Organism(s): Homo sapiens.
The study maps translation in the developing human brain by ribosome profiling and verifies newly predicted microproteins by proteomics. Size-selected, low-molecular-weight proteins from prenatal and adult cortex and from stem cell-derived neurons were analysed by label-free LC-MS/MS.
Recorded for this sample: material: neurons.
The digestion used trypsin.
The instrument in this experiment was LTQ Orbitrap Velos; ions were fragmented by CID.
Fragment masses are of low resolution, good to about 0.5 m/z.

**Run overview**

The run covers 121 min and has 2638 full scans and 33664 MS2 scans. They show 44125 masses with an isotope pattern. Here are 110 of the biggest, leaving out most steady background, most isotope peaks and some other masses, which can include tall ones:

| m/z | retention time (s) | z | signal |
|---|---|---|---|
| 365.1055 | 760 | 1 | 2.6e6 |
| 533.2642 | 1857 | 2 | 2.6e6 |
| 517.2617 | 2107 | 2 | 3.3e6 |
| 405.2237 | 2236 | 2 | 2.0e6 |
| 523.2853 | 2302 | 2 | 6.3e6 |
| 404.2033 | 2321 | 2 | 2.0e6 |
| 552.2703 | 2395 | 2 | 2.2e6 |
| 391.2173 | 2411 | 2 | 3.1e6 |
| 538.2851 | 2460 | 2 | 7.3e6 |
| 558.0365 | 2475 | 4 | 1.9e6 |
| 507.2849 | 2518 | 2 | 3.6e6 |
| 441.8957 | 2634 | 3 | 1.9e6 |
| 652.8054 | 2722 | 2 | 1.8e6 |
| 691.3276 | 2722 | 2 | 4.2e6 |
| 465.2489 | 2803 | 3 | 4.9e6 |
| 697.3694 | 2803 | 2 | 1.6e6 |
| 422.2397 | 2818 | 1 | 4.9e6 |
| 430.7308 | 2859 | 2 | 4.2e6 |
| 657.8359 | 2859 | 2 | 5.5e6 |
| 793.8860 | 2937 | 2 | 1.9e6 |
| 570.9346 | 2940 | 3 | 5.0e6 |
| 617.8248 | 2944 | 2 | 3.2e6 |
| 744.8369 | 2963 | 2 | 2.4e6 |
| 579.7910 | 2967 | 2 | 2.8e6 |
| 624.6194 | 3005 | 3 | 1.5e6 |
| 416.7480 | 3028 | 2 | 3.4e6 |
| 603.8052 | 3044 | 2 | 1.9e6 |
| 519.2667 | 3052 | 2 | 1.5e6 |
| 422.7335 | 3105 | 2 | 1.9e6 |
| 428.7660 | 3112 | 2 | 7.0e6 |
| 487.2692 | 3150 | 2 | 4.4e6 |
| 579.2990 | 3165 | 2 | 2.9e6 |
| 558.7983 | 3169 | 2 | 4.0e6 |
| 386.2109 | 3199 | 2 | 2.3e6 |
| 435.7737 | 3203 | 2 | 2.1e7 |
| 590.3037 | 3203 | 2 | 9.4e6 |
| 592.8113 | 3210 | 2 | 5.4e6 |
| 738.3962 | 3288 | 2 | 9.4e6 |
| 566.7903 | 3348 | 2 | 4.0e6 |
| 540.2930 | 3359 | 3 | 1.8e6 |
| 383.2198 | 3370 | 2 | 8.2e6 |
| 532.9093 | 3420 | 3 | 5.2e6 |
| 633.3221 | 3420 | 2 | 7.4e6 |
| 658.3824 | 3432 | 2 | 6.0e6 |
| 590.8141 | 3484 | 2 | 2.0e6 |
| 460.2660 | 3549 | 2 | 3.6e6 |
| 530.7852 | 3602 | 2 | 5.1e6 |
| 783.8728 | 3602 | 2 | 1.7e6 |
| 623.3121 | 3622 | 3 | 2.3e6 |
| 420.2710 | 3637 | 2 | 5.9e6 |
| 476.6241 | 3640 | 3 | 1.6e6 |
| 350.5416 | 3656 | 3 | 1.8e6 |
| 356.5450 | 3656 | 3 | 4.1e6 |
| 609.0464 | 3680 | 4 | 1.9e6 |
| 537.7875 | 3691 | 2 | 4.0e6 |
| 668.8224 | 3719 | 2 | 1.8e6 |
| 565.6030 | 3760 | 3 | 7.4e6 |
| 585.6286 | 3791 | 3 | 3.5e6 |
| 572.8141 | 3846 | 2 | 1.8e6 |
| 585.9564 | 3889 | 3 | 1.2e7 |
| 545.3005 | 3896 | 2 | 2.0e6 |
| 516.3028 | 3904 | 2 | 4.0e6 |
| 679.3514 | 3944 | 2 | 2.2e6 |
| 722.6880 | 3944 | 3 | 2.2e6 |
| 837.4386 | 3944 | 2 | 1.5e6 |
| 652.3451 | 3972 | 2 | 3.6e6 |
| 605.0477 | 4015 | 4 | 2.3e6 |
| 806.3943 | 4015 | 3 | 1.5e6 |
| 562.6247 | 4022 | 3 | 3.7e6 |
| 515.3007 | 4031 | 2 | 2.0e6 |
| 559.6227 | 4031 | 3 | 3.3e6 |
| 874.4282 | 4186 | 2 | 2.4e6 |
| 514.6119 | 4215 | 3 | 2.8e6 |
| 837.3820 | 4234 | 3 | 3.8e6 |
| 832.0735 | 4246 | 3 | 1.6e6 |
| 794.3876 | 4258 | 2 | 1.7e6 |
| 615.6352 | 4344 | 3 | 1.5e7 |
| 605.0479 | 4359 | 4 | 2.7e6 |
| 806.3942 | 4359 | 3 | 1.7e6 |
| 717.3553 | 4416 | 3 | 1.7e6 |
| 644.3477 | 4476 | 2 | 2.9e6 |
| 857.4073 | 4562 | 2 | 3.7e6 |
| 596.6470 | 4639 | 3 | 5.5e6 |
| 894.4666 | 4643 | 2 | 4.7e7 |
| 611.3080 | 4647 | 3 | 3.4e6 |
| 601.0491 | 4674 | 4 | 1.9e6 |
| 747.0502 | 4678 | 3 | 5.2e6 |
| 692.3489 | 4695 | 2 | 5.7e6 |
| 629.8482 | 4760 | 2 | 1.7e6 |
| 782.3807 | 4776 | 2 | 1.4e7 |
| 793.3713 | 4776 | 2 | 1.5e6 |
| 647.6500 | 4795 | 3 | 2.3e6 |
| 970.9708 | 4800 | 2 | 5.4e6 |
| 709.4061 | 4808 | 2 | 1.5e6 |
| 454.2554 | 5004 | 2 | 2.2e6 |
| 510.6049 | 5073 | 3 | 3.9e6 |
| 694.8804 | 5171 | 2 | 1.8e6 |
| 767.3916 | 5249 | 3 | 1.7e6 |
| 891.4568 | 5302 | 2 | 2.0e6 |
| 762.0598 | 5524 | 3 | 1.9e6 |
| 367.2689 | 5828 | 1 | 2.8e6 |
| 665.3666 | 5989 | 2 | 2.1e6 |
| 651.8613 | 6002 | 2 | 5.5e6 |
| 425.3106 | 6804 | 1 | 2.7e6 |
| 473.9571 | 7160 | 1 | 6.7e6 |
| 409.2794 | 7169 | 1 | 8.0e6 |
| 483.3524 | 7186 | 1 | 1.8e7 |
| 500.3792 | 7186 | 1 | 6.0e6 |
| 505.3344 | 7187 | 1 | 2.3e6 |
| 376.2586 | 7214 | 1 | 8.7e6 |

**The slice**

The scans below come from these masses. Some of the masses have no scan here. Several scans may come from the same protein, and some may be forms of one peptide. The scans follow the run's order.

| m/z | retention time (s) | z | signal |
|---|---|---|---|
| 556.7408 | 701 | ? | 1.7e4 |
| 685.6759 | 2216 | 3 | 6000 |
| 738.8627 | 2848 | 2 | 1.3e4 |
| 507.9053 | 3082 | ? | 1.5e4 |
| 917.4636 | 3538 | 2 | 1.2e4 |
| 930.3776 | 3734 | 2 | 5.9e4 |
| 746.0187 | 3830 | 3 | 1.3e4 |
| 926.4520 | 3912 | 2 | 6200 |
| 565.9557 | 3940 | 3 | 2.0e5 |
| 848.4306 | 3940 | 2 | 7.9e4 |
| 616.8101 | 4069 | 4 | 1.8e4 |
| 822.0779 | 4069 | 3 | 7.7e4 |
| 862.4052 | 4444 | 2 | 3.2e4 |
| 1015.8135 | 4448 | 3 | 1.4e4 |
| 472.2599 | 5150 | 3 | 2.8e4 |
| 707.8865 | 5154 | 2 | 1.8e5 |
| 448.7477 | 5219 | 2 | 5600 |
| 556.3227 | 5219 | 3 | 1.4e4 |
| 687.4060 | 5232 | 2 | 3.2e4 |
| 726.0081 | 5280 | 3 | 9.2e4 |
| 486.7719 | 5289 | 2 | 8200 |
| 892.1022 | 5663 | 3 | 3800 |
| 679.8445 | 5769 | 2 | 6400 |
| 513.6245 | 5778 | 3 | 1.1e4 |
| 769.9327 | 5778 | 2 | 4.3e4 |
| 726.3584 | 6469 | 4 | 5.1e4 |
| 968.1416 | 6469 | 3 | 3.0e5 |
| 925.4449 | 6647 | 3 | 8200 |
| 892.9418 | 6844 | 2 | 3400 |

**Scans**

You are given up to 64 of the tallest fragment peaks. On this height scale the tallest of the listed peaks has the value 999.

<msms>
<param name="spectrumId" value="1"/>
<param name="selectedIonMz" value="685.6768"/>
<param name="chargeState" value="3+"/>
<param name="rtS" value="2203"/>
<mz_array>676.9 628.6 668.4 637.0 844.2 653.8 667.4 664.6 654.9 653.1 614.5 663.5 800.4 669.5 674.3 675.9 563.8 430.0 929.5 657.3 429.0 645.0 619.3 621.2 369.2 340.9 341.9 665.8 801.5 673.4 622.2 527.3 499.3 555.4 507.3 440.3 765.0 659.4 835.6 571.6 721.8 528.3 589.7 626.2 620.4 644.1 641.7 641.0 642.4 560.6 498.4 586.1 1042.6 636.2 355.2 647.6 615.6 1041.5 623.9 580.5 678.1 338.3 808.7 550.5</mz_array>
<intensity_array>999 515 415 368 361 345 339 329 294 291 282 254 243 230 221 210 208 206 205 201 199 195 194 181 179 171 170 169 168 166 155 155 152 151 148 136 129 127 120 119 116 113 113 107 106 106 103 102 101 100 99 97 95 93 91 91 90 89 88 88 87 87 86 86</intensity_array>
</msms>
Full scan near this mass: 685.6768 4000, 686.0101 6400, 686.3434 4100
Candidate peptides:
  KRDQEQVELEGESSAPPR (prob. 0.99)
Source protein: DET1- and DDB1-associated protein 1 (DDA1, Q9BW61)
Identified fragments: y3 (369.2); y4 (440.3); y5 (527.3); y6 (614.5); y8 (800.4); y9 (929.5); y10 (1042.6); b8(2+) (507.3); b9(2+) (563.8); b10(2+) (628.6); b14(2+) (808.7); b15(2+) (844.2); y6 iso1 (615.6)

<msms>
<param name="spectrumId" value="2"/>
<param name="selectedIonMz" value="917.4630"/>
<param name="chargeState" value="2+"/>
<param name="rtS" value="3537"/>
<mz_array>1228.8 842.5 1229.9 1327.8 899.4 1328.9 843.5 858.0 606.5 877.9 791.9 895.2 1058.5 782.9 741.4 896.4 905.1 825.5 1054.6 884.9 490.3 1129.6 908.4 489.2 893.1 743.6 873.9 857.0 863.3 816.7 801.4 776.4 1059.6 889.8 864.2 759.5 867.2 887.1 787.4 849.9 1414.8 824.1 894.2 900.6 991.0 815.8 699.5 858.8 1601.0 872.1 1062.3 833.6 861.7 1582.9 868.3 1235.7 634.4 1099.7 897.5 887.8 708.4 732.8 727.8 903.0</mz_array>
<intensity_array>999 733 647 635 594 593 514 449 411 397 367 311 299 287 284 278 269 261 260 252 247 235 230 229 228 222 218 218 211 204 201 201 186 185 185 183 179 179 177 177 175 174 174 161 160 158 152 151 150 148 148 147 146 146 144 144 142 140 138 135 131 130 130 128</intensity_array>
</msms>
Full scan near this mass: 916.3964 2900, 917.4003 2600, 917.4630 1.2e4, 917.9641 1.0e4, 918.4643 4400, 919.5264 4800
Candidate peptides:
  TKEQANAVSEAVVSSVNT (prob. 0.99)
Source protein: Gamma-synuclein (SNCG, O76070)
Identified fragments: y6 (606.5); y8 (776.4); y17(2+) (867.2); b7 (743.6); b8 (842.5); b10 (1058.5); b11 (1129.6); b12 (1228.8); b13 (1327.8); b14 (1414.8); b16 (1601.0); y5-17 (490.3); y8-17 (759.5); b8-17 (825.5); b16-18 (1582.9); b17(2+) or y17-18(2+) (858.0); p-18(2+) (908.4); b8 iso1 (843.5); b10 iso1 (1059.6); b12 iso1 (1229.9); b13 iso1 (1328.9)

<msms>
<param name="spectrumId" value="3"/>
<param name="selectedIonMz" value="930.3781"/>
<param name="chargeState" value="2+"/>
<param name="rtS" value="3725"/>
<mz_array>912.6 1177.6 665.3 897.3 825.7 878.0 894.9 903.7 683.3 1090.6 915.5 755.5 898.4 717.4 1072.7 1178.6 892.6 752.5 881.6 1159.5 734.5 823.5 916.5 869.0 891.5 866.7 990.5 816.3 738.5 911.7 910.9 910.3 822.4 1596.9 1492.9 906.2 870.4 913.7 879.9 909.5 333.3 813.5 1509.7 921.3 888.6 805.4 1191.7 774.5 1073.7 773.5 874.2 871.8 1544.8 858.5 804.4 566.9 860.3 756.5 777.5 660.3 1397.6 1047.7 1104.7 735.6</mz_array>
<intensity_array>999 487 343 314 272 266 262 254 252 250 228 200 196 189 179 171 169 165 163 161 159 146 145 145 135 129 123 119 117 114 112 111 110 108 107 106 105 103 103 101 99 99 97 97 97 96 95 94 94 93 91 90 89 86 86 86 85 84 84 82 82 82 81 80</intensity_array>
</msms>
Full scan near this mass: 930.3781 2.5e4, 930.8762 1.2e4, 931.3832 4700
Candidate peptides:
  GGGGSFGYSYGGGSGGGFSASS (prob. 0.90)
Source protein: Keratin, type I cytoskeletal 9 (KRT9, P35527) (or a close relative), a common contaminant
Identified fragments: y10 (813.5); y11 (870.4); y13 (1090.6); y14 (1177.6); y16 (1397.6); y17 (1544.8); b8 (683.3); b11 (990.5); b13 (1104.7); b14 (1191.7); b18 (1509.7); b19 (1596.9); y4-18 (333.3); y12-18 (909.5); y14-18 (1159.5); b8-18 (665.3); b9-18 (752.5); b10-18 (915.5); p-18(2+) (921.3); b10-18 iso1 (916.5); y14 iso1 (1178.6)

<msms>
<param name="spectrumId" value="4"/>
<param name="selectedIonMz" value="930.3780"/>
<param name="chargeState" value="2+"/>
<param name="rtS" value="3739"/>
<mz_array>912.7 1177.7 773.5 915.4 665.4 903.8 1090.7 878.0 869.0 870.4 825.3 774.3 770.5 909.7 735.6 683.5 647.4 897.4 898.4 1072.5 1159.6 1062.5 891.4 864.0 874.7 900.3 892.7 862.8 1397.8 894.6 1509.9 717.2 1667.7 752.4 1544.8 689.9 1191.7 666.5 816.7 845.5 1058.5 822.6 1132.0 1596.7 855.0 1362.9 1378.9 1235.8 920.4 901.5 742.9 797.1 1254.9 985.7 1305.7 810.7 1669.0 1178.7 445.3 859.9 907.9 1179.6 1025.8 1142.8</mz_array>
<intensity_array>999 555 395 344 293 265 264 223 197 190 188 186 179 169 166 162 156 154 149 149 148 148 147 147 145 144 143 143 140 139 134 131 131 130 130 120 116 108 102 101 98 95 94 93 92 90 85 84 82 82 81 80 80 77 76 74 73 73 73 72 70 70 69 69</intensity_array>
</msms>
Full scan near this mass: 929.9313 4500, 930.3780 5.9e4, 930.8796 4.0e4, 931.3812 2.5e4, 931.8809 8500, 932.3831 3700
Same precursor as scan 3 and at about the same time. Shared peaks include scan 3's b8, b14, b18, b19, y13, y14, y16 and y17.
Candidate peptides:
  GGGGSFGYSYGGGSGGGFSASS (prob. 0.99)
Source protein: Keratin, type I cytoskeletal 9 (KRT9, P35527) (or a close relative), a common contaminant
Identified fragments: y13 (1090.7); y14 (1177.7); y16 (1397.8); y17 (1544.8); b8 (683.5); b9 (770.5); b14 (1191.7); b16 (1305.7); b17 (1362.9); b18 (1509.9); b19 (1596.7); b6-18 (445.3); y14 iso1 (1178.7)

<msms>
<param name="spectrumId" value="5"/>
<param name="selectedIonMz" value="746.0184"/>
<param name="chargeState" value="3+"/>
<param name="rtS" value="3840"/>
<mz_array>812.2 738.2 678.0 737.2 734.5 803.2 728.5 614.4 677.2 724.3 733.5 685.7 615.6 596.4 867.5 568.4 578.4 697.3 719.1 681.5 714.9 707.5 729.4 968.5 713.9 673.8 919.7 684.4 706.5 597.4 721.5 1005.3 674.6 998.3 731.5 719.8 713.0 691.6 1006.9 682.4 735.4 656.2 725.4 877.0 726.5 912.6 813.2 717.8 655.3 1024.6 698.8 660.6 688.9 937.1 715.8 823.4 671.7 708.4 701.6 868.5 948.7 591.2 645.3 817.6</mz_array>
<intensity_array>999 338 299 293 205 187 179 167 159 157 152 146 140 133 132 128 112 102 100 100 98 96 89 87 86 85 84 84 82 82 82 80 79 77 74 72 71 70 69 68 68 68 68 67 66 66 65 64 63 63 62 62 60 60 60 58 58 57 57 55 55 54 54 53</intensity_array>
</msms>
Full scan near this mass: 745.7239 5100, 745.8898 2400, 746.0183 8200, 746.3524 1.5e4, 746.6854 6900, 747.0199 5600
Candidate peptides:
  STPLSQPSAN[Deamidated]GVQTEGLDYDR (prob. 0.85)
  STPLSQPSANGVQ[Deamidated]TEGLDYDR (prob. 0.15)
Too few site-determining ions to place the modification firmly.
Source protein: Protein enabled homolog (ENAH, Q8N8S7)
Identified fragments (top candidate): y4 (568.4); y5 (681.5); y6 (738.2); y7 (867.5); y8 (968.5); y12(2+) (684.4); y15(2+) (812.2); y17(2+) (919.7); b6 (614.4); b14(2+) (685.7); b6-18 (596.4); y7 iso1 (868.5)

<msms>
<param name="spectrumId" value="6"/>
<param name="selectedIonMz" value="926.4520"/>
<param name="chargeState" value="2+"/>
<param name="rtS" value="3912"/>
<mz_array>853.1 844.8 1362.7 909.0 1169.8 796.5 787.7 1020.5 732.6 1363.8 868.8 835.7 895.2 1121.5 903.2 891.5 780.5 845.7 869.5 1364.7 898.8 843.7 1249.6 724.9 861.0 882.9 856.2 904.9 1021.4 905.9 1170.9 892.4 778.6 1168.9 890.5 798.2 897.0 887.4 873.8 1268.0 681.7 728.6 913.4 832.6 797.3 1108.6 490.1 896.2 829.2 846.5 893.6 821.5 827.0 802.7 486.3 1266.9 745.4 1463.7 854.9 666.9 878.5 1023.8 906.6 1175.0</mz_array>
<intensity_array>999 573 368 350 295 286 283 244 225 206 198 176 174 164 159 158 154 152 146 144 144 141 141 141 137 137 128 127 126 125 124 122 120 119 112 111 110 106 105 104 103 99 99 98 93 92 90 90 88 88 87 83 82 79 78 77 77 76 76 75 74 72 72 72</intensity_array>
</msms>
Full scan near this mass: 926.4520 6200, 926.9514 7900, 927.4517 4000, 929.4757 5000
Candidate peptides:
  KDIENQYETQITQIE (prob. 0.99)
Source protein: Keratin, type I cytoskeletal 9 (KRT9, P35527) (or a close relative), a common contaminant
Identified fragments: y4 (490.1); y7 (832.6); b4 (486.3); b7 (891.5); b8 (1020.5); b9 (1121.5); b10 (1249.6); b11 (1362.7); b12 (1463.7); b12(2+) (732.6); b14(2+) (853.1); b8 iso1 (1021.4); b11 iso1 (1363.8)

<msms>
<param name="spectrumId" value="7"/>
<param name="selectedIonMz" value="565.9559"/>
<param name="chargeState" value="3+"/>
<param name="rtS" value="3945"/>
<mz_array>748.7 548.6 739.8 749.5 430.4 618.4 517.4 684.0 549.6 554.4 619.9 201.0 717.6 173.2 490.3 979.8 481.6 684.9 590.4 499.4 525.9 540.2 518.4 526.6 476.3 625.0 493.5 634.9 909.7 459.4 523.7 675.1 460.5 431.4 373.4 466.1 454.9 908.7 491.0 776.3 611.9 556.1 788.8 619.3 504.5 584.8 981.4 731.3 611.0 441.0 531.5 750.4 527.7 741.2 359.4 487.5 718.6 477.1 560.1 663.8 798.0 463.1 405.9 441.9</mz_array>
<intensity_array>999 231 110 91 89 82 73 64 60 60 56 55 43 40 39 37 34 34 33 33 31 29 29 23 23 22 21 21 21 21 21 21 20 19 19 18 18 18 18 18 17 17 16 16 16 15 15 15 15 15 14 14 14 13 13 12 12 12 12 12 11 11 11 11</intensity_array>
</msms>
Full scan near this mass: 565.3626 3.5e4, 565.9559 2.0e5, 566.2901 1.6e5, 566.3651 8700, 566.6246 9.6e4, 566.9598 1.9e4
Candidate peptides:
  TVEEAENIAVTSGVVR plus a sodium ion in place of a proton (+21.982 Da), site not determined (prob. 0.90)
Source protein: Gamma-synuclein (SNCG, O76070)
Identified fragments: y4 (430.4); y5 (517.4); y6 (618.4); y7 (717.6); y13(2+) (684.0); y14(2+) (748.7); b9(2+) (490.3); b11(2+) (590.4); y13-18(2+) (675.1); b12-18(2+) (625.0); a2 (173.2); y14-18(2+) or y14-17(2+) (739.8); y4 iso1 (431.4); y5 iso1 (518.4); y6 iso1 (619.3); y7 iso1 (718.6)

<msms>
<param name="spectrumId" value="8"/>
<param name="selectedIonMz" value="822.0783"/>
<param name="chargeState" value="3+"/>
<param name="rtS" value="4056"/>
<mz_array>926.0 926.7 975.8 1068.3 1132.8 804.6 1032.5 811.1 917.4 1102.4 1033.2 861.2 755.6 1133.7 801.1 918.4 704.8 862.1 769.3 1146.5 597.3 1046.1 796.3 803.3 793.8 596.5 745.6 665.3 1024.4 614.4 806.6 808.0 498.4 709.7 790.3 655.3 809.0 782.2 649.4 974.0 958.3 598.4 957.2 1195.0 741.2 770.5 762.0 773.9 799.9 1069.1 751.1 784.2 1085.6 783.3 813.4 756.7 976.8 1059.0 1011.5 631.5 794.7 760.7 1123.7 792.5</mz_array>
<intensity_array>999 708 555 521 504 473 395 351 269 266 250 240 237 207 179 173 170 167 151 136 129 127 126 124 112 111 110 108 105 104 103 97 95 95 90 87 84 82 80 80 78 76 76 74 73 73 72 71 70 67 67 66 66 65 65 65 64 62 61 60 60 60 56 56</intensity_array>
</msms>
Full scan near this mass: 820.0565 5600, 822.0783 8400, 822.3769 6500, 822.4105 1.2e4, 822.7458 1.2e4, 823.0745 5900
Candidate peptides:
  SIEANVENAEVHVQQANQQLSR (prob. 0.99)
Source protein: Syntaxin-7 (STX7, O15400)
Identified fragments: y5 (631.5); y6 (745.6); y11(2+) (655.3); y12(2+) (704.8); y13(2+) (769.3); y14(2+) (804.6); y16(2+) (926.0); y17(2+) (975.8); y18(2+) (1032.5); y19(2+) (1068.3); y20(2+) (1132.8); y20(3+) (755.6); b6 (614.4); b20(2+) (1102.4); b6-17 (597.3)

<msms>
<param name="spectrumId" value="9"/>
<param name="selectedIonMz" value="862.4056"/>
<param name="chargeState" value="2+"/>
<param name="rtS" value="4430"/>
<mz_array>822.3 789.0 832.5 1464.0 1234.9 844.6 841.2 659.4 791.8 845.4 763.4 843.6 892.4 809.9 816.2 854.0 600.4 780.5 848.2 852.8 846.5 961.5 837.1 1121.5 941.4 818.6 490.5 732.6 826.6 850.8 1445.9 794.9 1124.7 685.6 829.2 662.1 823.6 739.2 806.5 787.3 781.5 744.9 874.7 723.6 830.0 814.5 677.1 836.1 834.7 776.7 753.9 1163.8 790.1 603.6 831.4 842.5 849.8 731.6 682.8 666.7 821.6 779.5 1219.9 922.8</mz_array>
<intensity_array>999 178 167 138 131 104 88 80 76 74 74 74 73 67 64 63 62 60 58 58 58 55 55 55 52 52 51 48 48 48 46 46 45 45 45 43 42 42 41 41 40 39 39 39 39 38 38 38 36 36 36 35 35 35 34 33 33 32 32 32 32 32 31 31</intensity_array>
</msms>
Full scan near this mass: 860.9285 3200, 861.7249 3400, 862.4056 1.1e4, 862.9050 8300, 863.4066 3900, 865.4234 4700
Against scan 6, the neutral mass is about 128.09 Da lighter. The peaks in common include scan 6's y7. Moved by the same mass: that scan's b7 to 763.4 (b6 here), b8 to 892.4 (b7 here), b10 to 1121.5 (b9 here).
Candidate peptides:
  DIENQYETQITQIE (prob. 0.99)
Source protein: Keratin, type I cytoskeletal 9 (KRT9, P35527) (or a close relative), a common contaminant
Identified fragments: y6 (731.6); y7 (832.5); y8 (961.5); y9 (1124.7); b5 (600.4); b6 (763.4); b7 (892.4); b9 (1121.5); y7-18 (814.5)

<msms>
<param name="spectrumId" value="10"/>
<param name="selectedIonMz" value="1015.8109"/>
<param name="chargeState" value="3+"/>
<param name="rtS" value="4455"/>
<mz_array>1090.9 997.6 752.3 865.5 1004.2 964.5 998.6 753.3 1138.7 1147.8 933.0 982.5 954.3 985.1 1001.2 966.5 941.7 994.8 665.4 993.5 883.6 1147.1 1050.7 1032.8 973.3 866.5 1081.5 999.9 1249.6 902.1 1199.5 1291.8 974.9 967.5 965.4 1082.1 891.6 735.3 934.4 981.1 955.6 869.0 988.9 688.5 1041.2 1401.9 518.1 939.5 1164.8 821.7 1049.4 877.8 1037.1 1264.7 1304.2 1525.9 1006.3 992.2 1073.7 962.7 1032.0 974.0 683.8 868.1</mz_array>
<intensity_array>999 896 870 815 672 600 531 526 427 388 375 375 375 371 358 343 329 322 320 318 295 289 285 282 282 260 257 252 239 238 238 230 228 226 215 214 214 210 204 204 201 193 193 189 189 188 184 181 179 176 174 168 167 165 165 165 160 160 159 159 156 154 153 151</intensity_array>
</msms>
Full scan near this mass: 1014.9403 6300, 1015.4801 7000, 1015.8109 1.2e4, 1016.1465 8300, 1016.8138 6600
Candidate peptides:
  HLN[Deamidated]EEELGQLQTQASDTSVVLSM[Oxidation]DNNR (prob. 0.60)
  HLNEEELGQLQTQ[Deamidated]ASDTSVVLSM[Oxidation]DNNR (prob. 0.05)
Too few site-determining ions to place the modification firmly.
Source protein: Keratin, type II cytoskeletal 78 (KRT78, Q8N1N4) (or a close relative), a common contaminant, if the peptide is right
Identified fragments (top candidate): y5 (665.4); y6 (752.3); y7 (865.5); y8 (964.5); y16(2+) (877.8); y17(2+) (941.7); y21(2+) (1147.1); b18(2+) (992.2); b21(2+) (1147.8); b23(2+) (1264.7); b17-18(2+) (939.5); b6-18 or y6-17 (735.3); b20(2+) or y20(2+) (1090.9); y7 iso1 (866.5); y8 iso1 (965.4)

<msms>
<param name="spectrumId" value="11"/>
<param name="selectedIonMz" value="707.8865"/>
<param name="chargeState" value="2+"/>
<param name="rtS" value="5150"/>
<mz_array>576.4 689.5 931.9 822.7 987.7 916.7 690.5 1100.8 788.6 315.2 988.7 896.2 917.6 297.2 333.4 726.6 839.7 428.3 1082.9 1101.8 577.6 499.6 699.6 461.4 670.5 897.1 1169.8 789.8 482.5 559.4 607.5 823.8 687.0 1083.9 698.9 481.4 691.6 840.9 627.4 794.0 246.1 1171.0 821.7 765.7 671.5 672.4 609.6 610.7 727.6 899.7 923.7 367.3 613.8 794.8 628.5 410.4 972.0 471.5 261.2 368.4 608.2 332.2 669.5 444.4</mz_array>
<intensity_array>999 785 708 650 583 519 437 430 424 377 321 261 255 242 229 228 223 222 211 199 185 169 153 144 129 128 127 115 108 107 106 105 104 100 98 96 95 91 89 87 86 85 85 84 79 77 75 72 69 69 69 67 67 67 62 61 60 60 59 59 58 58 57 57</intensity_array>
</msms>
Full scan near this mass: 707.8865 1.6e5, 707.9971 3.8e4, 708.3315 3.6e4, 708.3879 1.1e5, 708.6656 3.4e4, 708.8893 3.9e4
Candidate peptides:
  NSILAQVLDQSAR (prob. 0.99)
Source protein: Programmed cell death protein 5 (PDCD5, O14737)
Identified fragments: y3 (333.4); y4 (461.4); y5 (576.4); y6 (689.5); y7 (788.6); y8 (916.7); y9 (987.7); y10 (1100.8); y11(2+) (607.5); b3 (315.2); b4 (428.3); b5 (499.6); b6 (627.4); b7 (726.6); b8 (839.7); b11 (1169.8); y4-17 (444.4); y5-17 (559.4); y8-17 (899.7); b4-18 (410.4); b5-18 (481.4); b5-17 (482.5); b6-18 (609.6); b8-18 (821.7); a5 (471.5); p-18(2+) (698.9); y5 iso1 (577.6); y6 iso1 (690.5); b7 iso1 (727.6); y7 iso1 (789.8); y8 iso1 (917.6); y9 iso1 (988.7); y10 iso1 (1101.8); b11 iso1 (1171.0)

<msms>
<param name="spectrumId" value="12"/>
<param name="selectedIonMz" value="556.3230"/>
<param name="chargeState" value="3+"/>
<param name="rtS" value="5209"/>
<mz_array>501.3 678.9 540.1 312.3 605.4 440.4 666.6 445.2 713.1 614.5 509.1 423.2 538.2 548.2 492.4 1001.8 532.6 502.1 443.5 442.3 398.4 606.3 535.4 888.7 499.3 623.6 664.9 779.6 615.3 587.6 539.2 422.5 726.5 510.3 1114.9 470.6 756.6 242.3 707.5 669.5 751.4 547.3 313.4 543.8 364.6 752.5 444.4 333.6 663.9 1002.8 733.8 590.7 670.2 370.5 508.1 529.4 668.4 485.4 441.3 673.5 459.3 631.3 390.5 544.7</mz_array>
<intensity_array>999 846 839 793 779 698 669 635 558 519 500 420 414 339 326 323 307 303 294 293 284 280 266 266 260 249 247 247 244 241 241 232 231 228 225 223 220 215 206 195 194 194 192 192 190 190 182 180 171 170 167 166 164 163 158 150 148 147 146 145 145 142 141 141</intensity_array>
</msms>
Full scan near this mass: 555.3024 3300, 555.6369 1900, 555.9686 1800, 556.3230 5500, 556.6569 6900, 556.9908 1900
Candidate peptides:
  KIVTYPGELLLQGVH (prob. 0.99)
Source protein: Costars family protein ABRACL (ABRACL, Q9P1F3)
Identified fragments: y3 (312.3); y4 (440.4); y6 (666.6); y7 (779.6); y7(2+) (390.5); y12(2+) (663.9); b2 (242.3); b5 (605.4); b8 (888.7); b8(2+) (445.2); b9 (1001.8); b9(2+) (501.3); b10 (1114.9); b11(2+) (614.5); b14(2+) (756.6); y5-18 (535.4); b9-18(2+) (492.4); b12-18(2+) (669.5); y4 iso1 (441.3); b5 iso1 (606.3); b9 iso1 (1002.8)

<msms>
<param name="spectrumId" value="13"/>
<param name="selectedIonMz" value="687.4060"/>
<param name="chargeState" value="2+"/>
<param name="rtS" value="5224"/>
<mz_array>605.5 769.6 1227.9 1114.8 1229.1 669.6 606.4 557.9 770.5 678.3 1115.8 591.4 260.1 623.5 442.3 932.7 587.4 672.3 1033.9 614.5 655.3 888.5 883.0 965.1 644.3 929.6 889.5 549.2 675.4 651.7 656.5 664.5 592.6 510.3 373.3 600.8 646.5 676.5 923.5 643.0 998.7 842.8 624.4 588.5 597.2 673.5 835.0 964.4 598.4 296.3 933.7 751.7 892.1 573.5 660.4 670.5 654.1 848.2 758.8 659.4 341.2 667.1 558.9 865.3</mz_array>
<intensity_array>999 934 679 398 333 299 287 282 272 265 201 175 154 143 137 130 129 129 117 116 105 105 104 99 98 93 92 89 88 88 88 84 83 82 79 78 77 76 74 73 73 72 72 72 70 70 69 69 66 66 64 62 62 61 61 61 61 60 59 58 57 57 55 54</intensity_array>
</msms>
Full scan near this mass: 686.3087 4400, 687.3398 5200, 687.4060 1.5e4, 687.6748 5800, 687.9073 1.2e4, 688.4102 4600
Relative to scan 12, this peptide measures about 293.15 Da lighter. The peaks in common include that scan's b5, b8 and b10. Moved by the same mass: scan 12's y6 to 373.3 (y3 here).
Candidate peptides:
  KIVTYPGELLLQ (prob. 0.99)
Source protein: Costars family protein ABRACL (ABRACL, Q9P1F3)
Identified fragments: y2 (260.1); y3 (373.3); y6 (672.3); y7 (769.6); y8 (932.7); y9 (1033.9); b3 (341.2); b4 (442.3); b5 (605.5); b8 (888.5); b10 (1114.8); b11 (1227.9); b5-18 (587.4); p-18(2+) (678.3); b5 iso1 (606.4); y7 iso1 (770.5); y8 iso1 (933.7); b10 iso1 (1115.8); b11 iso1 (1229.1)

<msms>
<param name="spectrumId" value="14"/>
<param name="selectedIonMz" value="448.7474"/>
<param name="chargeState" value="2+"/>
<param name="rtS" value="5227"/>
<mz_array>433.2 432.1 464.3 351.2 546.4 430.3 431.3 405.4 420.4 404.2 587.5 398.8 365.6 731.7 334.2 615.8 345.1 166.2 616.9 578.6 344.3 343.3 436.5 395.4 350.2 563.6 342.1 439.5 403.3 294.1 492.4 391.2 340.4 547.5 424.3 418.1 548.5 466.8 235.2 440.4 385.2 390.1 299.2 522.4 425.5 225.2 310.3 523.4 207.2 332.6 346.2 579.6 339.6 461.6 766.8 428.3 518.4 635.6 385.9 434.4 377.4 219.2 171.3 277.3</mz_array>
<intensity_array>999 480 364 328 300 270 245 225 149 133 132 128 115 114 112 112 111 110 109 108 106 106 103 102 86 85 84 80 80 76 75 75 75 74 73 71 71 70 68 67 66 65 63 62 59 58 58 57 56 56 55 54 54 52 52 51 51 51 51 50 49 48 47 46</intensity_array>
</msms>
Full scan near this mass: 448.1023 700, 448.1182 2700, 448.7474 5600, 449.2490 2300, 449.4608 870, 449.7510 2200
Candidate peptides:
  AYVVLGQF (prob. 0.99)
Source protein: Barrier-to-autointegration factor (BANF1, O75531)
Identified fragments: y1 (166.2); y2 (294.1); y3 (351.2); y4 (464.3); b2 (235.2); b3 (334.2); b4 (433.2); b5 (546.4); a2 (207.2); a5 (518.4); b4 iso1 (434.4); b5 iso1 (547.5)

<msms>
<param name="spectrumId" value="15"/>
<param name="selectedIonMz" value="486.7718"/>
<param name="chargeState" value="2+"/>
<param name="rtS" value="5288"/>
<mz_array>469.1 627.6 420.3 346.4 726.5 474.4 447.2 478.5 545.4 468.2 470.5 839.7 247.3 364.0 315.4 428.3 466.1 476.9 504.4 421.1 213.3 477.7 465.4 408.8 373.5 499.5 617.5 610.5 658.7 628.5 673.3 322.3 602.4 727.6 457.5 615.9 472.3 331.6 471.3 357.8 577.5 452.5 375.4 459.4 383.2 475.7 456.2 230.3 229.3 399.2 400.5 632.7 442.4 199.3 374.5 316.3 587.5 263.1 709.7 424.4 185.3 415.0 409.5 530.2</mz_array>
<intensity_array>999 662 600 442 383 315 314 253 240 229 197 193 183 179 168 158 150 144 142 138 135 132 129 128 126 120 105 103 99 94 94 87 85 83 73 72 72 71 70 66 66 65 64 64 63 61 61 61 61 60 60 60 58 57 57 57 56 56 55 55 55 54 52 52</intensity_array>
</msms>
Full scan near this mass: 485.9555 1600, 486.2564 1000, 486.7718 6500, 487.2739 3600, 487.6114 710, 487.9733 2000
Against scan 11, this peptide measures about 442.23 Da lighter. Recurring here: scan 11's b3, b4, b5, b6, b7 and b8. Shifted by that mass: that scan's y6 to 247.3 (y2 here), y7 to 346.4 (y3 here), y8 to 474.4 (y4 here), y9 to 545.4 (y5 here).
Candidate peptides:
  NSILAQVLD (prob. 0.99)
Source protein: Programmed cell death protein 5 (PDCD5, O14737)
Identified fragments: y2 (247.3); y3 (346.4); y4 (474.4); y5 (545.4); b3 (315.4); b4 (428.3); b5 (499.5); b6 (627.6); b7 (726.5); b8 (839.7); y2-18 (229.3); y4-17 (457.5); b2-17 (185.3); b6-17 (610.5); b6 iso1 (628.5); b7 iso1 (727.6)

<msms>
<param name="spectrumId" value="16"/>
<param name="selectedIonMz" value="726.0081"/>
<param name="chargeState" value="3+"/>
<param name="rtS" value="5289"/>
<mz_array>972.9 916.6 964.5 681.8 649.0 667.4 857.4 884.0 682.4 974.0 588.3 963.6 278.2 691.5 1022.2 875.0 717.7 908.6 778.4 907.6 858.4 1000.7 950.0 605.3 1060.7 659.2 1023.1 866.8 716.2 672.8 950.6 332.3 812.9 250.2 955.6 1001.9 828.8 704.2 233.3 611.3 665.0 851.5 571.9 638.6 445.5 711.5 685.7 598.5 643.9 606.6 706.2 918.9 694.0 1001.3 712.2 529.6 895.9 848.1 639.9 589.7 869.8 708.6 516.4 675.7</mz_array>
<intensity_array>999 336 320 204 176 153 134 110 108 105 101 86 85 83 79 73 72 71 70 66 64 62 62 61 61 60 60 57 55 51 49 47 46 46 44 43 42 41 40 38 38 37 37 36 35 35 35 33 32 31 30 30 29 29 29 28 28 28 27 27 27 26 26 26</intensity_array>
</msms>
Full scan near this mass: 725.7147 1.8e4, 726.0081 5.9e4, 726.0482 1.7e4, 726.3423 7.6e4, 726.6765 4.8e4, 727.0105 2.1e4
Candidate peptides:
  NYSPYYNTIDDLKDQIVD (prob. 0.35)
Source protein: Keratin, type I cytoskeletal 9 (KRT9, P35527) (or a close relative), a common contaminant, if the peptide is right
Identified fragments: y2 (233.3); y9 (1060.7); b2 (278.2); b16(2+) (972.9); b17(2+) (1022.2); b16-18(2+) (963.6)

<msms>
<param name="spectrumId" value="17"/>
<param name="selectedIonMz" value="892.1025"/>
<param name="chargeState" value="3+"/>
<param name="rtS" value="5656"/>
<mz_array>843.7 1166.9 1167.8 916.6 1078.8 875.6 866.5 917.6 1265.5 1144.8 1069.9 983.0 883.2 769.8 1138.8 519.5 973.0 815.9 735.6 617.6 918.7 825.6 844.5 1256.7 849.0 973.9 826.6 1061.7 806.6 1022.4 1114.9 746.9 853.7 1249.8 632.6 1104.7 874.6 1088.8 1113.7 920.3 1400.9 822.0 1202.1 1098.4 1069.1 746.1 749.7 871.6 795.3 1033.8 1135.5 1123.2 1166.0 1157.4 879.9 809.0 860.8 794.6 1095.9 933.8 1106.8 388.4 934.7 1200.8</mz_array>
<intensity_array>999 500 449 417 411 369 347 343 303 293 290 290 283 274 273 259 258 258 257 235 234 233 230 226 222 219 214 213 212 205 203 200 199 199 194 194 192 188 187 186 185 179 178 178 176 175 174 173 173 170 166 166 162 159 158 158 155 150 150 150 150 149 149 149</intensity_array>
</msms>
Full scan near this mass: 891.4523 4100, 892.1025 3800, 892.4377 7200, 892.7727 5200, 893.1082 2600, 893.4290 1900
Candidate peptides:
  LTSDPTDIPVVC[Propionamide]LESDN[Deamidated]GNIMIQK (prob. 0.80)
Source protein: Ragulator complex protein LAMTOR5 (LAMTOR5, O43504), if the peptide is right
Identified fragments: y3 (388.4); y4 (519.5); y5 (632.6); y9 (1033.8); y11 (1249.8); y16(2+) (916.6); b8 (843.7); b11 (1138.8); b20(2+) (1078.8); b22(2+) (1200.8); b8-18 (825.6); b20-18(2+) (1069.9); b8 iso1 (844.5)

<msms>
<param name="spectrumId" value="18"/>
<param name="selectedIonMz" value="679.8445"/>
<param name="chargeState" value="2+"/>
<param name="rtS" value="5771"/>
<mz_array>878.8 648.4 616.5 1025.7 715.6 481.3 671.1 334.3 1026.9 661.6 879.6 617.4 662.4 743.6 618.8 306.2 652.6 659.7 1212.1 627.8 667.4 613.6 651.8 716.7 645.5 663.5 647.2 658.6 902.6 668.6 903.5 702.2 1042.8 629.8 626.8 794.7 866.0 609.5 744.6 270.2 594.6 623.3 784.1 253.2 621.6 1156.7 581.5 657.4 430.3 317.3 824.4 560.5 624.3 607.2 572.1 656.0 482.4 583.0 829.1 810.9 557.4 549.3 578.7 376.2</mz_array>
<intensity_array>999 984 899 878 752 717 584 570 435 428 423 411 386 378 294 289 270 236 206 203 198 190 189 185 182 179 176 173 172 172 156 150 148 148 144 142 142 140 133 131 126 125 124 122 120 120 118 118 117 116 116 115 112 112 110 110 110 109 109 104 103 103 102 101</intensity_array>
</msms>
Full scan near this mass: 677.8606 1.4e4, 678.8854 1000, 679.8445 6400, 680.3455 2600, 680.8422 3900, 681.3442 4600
Candidate peptides:
  M[Oxidation]WFYVGEIIGK (prob. 0.98)
Source protein: ATP synthase F(0) complex subunit g, mitochondrial (ATP5MG, O75964)
Identified fragments: y3 (317.3); y4 (430.3); y6 (616.5); y7 (715.6); y8 (878.8); y9 (1025.7); b2 (334.3); b3 (481.3); b5 (743.6); a2 (306.2); p-18(2+) (671.1); b3 iso1 (482.4); y6 iso1 (617.4); y7 iso1 (716.7); b5 iso1 (744.6); y8 iso1 (879.6); y9 iso1 (1026.9)

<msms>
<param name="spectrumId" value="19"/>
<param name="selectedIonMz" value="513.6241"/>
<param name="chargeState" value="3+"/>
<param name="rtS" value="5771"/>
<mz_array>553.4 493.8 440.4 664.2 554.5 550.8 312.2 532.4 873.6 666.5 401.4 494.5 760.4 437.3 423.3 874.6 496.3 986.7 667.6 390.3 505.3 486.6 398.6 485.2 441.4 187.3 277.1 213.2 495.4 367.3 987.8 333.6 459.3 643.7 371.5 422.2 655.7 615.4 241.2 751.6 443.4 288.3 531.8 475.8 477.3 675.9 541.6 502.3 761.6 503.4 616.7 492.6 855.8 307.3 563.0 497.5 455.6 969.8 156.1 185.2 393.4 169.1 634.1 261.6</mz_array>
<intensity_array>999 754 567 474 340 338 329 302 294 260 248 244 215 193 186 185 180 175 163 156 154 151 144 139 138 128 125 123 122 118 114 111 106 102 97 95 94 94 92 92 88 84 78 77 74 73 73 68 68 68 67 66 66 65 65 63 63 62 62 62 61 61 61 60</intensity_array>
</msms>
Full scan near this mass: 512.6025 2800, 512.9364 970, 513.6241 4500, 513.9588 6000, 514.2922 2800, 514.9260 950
Relative to scan 12, the neutral mass is about 128.10 Da lighter. Shared peaks include that scan's y3, y4, y6, y7(2+) and y12(2+). Shifted by that mass, divided by the ion's charge: that scan's b5 to 477.3 (b4 here), b8 to 760.4 (b7 here), b9 to 873.6 (b8 here), b9(2+) to 437.3 (b8(2+) here), b10 to 986.7 (b9 here).
Candidate peptides:
  IVTYPGELLLQGVH (prob. 0.99)
Source protein: Costars family protein ABRACL (ABRACL, Q9P1F3)
Identified fragments: y1 (156.1); y3 (312.2); y4 (440.4); y5 (553.4); y6 (666.5); y7(2+) (390.3); y10(2+) (531.8); y12(2+) (664.2); b2 (213.2); b4 (477.3); b7 (760.4); b8 (873.6); b8(2+) (437.3); b9 (986.7); b9(2+) (493.8); b10(2+) (550.8); y4-18 (422.2); y4-17 (423.3); b4-18 (459.3); b10-18(2+) (541.6); b12-18(2+) (634.1); a2 (185.2); y4 iso1 (441.4); y5 iso1 (554.5); b7 iso1 (761.6); b8 iso1 (874.6); b9 iso1 (987.8)

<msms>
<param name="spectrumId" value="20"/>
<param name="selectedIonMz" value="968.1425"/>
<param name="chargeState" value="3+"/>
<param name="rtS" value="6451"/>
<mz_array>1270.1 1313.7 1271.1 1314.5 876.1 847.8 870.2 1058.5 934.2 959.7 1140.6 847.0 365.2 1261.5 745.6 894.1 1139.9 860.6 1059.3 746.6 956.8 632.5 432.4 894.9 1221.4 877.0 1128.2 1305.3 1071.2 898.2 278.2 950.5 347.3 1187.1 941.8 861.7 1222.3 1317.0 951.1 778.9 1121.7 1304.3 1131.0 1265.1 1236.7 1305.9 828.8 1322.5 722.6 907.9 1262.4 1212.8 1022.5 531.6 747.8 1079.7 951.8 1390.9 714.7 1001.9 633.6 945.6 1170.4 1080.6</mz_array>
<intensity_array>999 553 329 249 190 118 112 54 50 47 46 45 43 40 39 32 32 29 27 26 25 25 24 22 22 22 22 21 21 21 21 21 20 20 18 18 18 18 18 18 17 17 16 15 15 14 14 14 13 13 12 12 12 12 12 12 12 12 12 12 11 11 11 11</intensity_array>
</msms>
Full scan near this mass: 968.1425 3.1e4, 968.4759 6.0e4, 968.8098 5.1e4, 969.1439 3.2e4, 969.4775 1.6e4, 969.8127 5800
Candidate peptides:
  NYSPYYNTIDDLKDQIVDLTVGNNK (prob. 0.90)
Source protein: Keratin, type I cytoskeletal 9 (KRT9, P35527) (or a close relative), a common contaminant
Identified fragments: y4 (432.4); y6 (632.5); y7 (745.6); y8 (860.6); y9 (959.7); y16(2+) (894.1); y20(2+) (1139.9); y21(2+) (1221.4); y22(3+) (847.0); y23(3+) (876.1); b2 (278.2); b3 (365.2); y23-18(3+) or y23-17(3+) (870.2); y6 iso1 (633.6); y8 iso1 (861.7)

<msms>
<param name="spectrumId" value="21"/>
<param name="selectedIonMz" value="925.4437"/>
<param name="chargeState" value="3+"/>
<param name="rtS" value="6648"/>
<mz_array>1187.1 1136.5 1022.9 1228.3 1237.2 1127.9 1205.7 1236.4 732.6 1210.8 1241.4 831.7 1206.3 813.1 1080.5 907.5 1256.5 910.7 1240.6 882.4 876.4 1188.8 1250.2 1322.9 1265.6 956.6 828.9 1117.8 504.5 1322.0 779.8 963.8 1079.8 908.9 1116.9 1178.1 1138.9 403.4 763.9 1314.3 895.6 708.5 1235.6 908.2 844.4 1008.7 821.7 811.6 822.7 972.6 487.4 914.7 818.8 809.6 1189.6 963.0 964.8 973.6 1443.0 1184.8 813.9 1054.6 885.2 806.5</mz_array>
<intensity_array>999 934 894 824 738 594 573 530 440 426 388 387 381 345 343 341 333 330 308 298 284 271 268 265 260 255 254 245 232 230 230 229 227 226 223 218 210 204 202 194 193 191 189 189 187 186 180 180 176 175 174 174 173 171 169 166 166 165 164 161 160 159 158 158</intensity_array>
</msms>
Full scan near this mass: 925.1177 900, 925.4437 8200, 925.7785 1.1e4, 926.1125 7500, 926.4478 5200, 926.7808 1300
Relative to scan 20, the neutral mass is about 128.10 Da lighter. Moved by the same mass: that scan's y6 to 504.5 (y5 here), y8 to 732.6 (y7 here), y9 to 831.7 (y8 here).
Candidate peptides:
  NYSPYYNTIDDLKDQIVDLTVGNN (prob. 0.85)
Source protein: Keratin, type I cytoskeletal 9 (KRT9, P35527) (or a close relative), a common contaminant
Identified fragments: y4 (403.4); y5 (504.5); y7 (732.6); y8 (831.7); y21(2+) (1205.7); b16(2+) (972.6); b18(2+) (1079.8); b19(2+) (1136.5); b21(2+) (1236.4); y5-17 (487.4); b16-18(2+) (963.8); b23(2+) or y23-18(2+) (1322.0)

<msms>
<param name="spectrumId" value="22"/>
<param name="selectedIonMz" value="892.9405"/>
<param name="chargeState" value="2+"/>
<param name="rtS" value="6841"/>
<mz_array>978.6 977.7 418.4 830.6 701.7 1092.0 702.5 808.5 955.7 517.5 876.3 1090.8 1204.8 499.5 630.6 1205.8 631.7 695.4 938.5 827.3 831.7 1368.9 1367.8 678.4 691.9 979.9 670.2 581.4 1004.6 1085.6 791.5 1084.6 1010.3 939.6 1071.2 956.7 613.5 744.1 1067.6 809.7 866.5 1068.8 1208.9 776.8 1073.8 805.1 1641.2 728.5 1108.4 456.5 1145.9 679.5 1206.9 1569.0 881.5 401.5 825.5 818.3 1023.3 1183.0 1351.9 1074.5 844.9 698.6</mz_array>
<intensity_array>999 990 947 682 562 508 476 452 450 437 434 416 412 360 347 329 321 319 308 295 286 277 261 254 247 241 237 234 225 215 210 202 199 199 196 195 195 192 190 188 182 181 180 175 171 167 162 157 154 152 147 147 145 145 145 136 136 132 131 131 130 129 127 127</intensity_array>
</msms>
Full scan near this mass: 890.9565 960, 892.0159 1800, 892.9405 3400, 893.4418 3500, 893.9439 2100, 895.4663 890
Candidate peptides:
  DDKC[Trioxidation]ANLFEALVGTLK (prob. 0.75)
Source protein: Costars family protein ABRACL (ABRACL, Q9P1F3), if the peptide is right
Identified fragments: y4 (418.4); y5 (517.5); y6 (630.6); y7 (701.7); y8 (830.6); y9 (977.7); y10 (1090.8); y11 (1204.8); b5 (581.4); b6 (695.4); b7 (808.5); b8 (955.7); b9 (1084.6); b12 (1367.8); y4-17 (401.5); y5-18 (499.5); y6-17 (613.5); y10-17 (1073.8); b6-17 (678.4); b7-17 (791.5); b8-17 (938.5); b9-17 (1067.6); b6-17 iso1 (679.5); y8 iso1 (831.7); b8-17 iso1 (939.6); b8 iso1 (956.7); y11 iso1 (1205.8); b12 iso1 (1368.9)

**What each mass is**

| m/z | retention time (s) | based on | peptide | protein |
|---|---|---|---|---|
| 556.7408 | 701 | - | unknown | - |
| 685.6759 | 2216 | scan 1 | KRDQEQVELEGESSAPPR | DDA1 |
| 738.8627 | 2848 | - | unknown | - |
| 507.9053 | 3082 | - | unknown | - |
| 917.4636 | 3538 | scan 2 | TKEQANAVSEAVVSSVNT | SNCG |
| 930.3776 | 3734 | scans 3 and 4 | GGGGSFGYSYGGGSGGGFSASS | KRT9 (or a close relative), a contaminant |
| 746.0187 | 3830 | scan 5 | STPLSQPSAN[Deamidated]GVQTEGLDYDR (site uncertain) | ENAH |
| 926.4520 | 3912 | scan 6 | KDIENQYETQITQIE | KRT9 (or a close relative), a contaminant |
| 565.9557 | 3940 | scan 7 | TVEEAENIAVTSGVVR + a sodium ion in place of a proton (+21.982 Da) (site open) | SNCG |
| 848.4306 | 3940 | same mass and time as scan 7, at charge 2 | TVEEAENIAVTSGVVR with a sodium ion in place of a proton (+21.982 Da) (unlocalised) | SNCG |
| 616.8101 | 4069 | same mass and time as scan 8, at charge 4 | SIEANVENAEVHVQQANQQLSR | STX7 |
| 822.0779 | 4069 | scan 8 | SIEANVENAEVHVQQANQQLSR | STX7 |
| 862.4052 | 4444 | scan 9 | DIENQYETQITQIE | KRT9 (or a close relative), a contaminant |
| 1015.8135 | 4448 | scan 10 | HLN[Deamidated]EEELGQLQTQASDTSVVLSM[Oxidation]DNNR (uncertain) | KRT78 (or a close relative), a contaminant, if the peptide is right |
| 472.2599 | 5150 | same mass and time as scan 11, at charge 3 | NSILAQVLDQSAR | PDCD5 |
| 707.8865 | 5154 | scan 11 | NSILAQVLDQSAR | PDCD5 |
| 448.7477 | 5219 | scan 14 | AYVVLGQF | BANF1 |
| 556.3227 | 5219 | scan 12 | KIVTYPGELLLQGVH | ABRACL |
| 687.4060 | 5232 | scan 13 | KIVTYPGELLLQ | ABRACL |
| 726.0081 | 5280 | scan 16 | NYSPYYNTIDDLKDQIVD (only a guess) | KRT9 (or a close relative), a contaminant, if the peptide is right |
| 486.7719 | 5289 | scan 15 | NSILAQVLD | PDCD5 |
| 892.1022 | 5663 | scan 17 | LTSDPTDIPVVC[Propionamide]LESDN[Deamidated]GNIMIQK (uncertain) | LAMTOR5, if the peptide is right |
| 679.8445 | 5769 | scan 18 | M[Oxidation]WFYVGEIIGK | ATP5MG |
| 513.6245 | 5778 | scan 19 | IVTYPGELLLQGVH | ABRACL |
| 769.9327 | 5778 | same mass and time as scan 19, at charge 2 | IVTYPGELLLQGVH | ABRACL |
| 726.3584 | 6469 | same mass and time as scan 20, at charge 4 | NYSPYYNTIDDLKDQIVDLTVGNNK | KRT9 (or a close relative), a contaminant |
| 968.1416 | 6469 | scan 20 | NYSPYYNTIDDLKDQIVDLTVGNNK | KRT9 (or a close relative), a contaminant |
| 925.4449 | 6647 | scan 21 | NYSPYYNTIDDLKDQIVDLTVGNN | KRT9 (or a close relative), a contaminant |
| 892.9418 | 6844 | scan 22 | DDKC[Trioxidation]ANLFEALVGTLK (uncertain) | ABRACL, if the peptide is right |

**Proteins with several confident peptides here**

- Scans 2 and 7: 2 peptides of Gamma-synuclein (SNCG, O76070). These scans cover residues 59-76 and 81-96 of its 127 residues.
- Scans 3, 4, 6, 9, 20 and 21: 5 peptides of Keratin, type I cytoskeletal 9 (KRT9, P35527), a common contaminant. These scans cover residues 64-85, 200-224 and 339-353 of its 623 residues. Scan 16 may belong here too.
- Scans 11 and 15: 2 peptides of Programmed cell death protein 5 (PDCD5, O14737). These scans cover residues 41-53 of its 125 residues.
- Scans 12, 13 and 19: 3 peptides of Costars family protein ABRACL (ABRACL, Q9P1F3). These scans cover residues 57-71 of its 81 residues. Scan 22 may belong here too.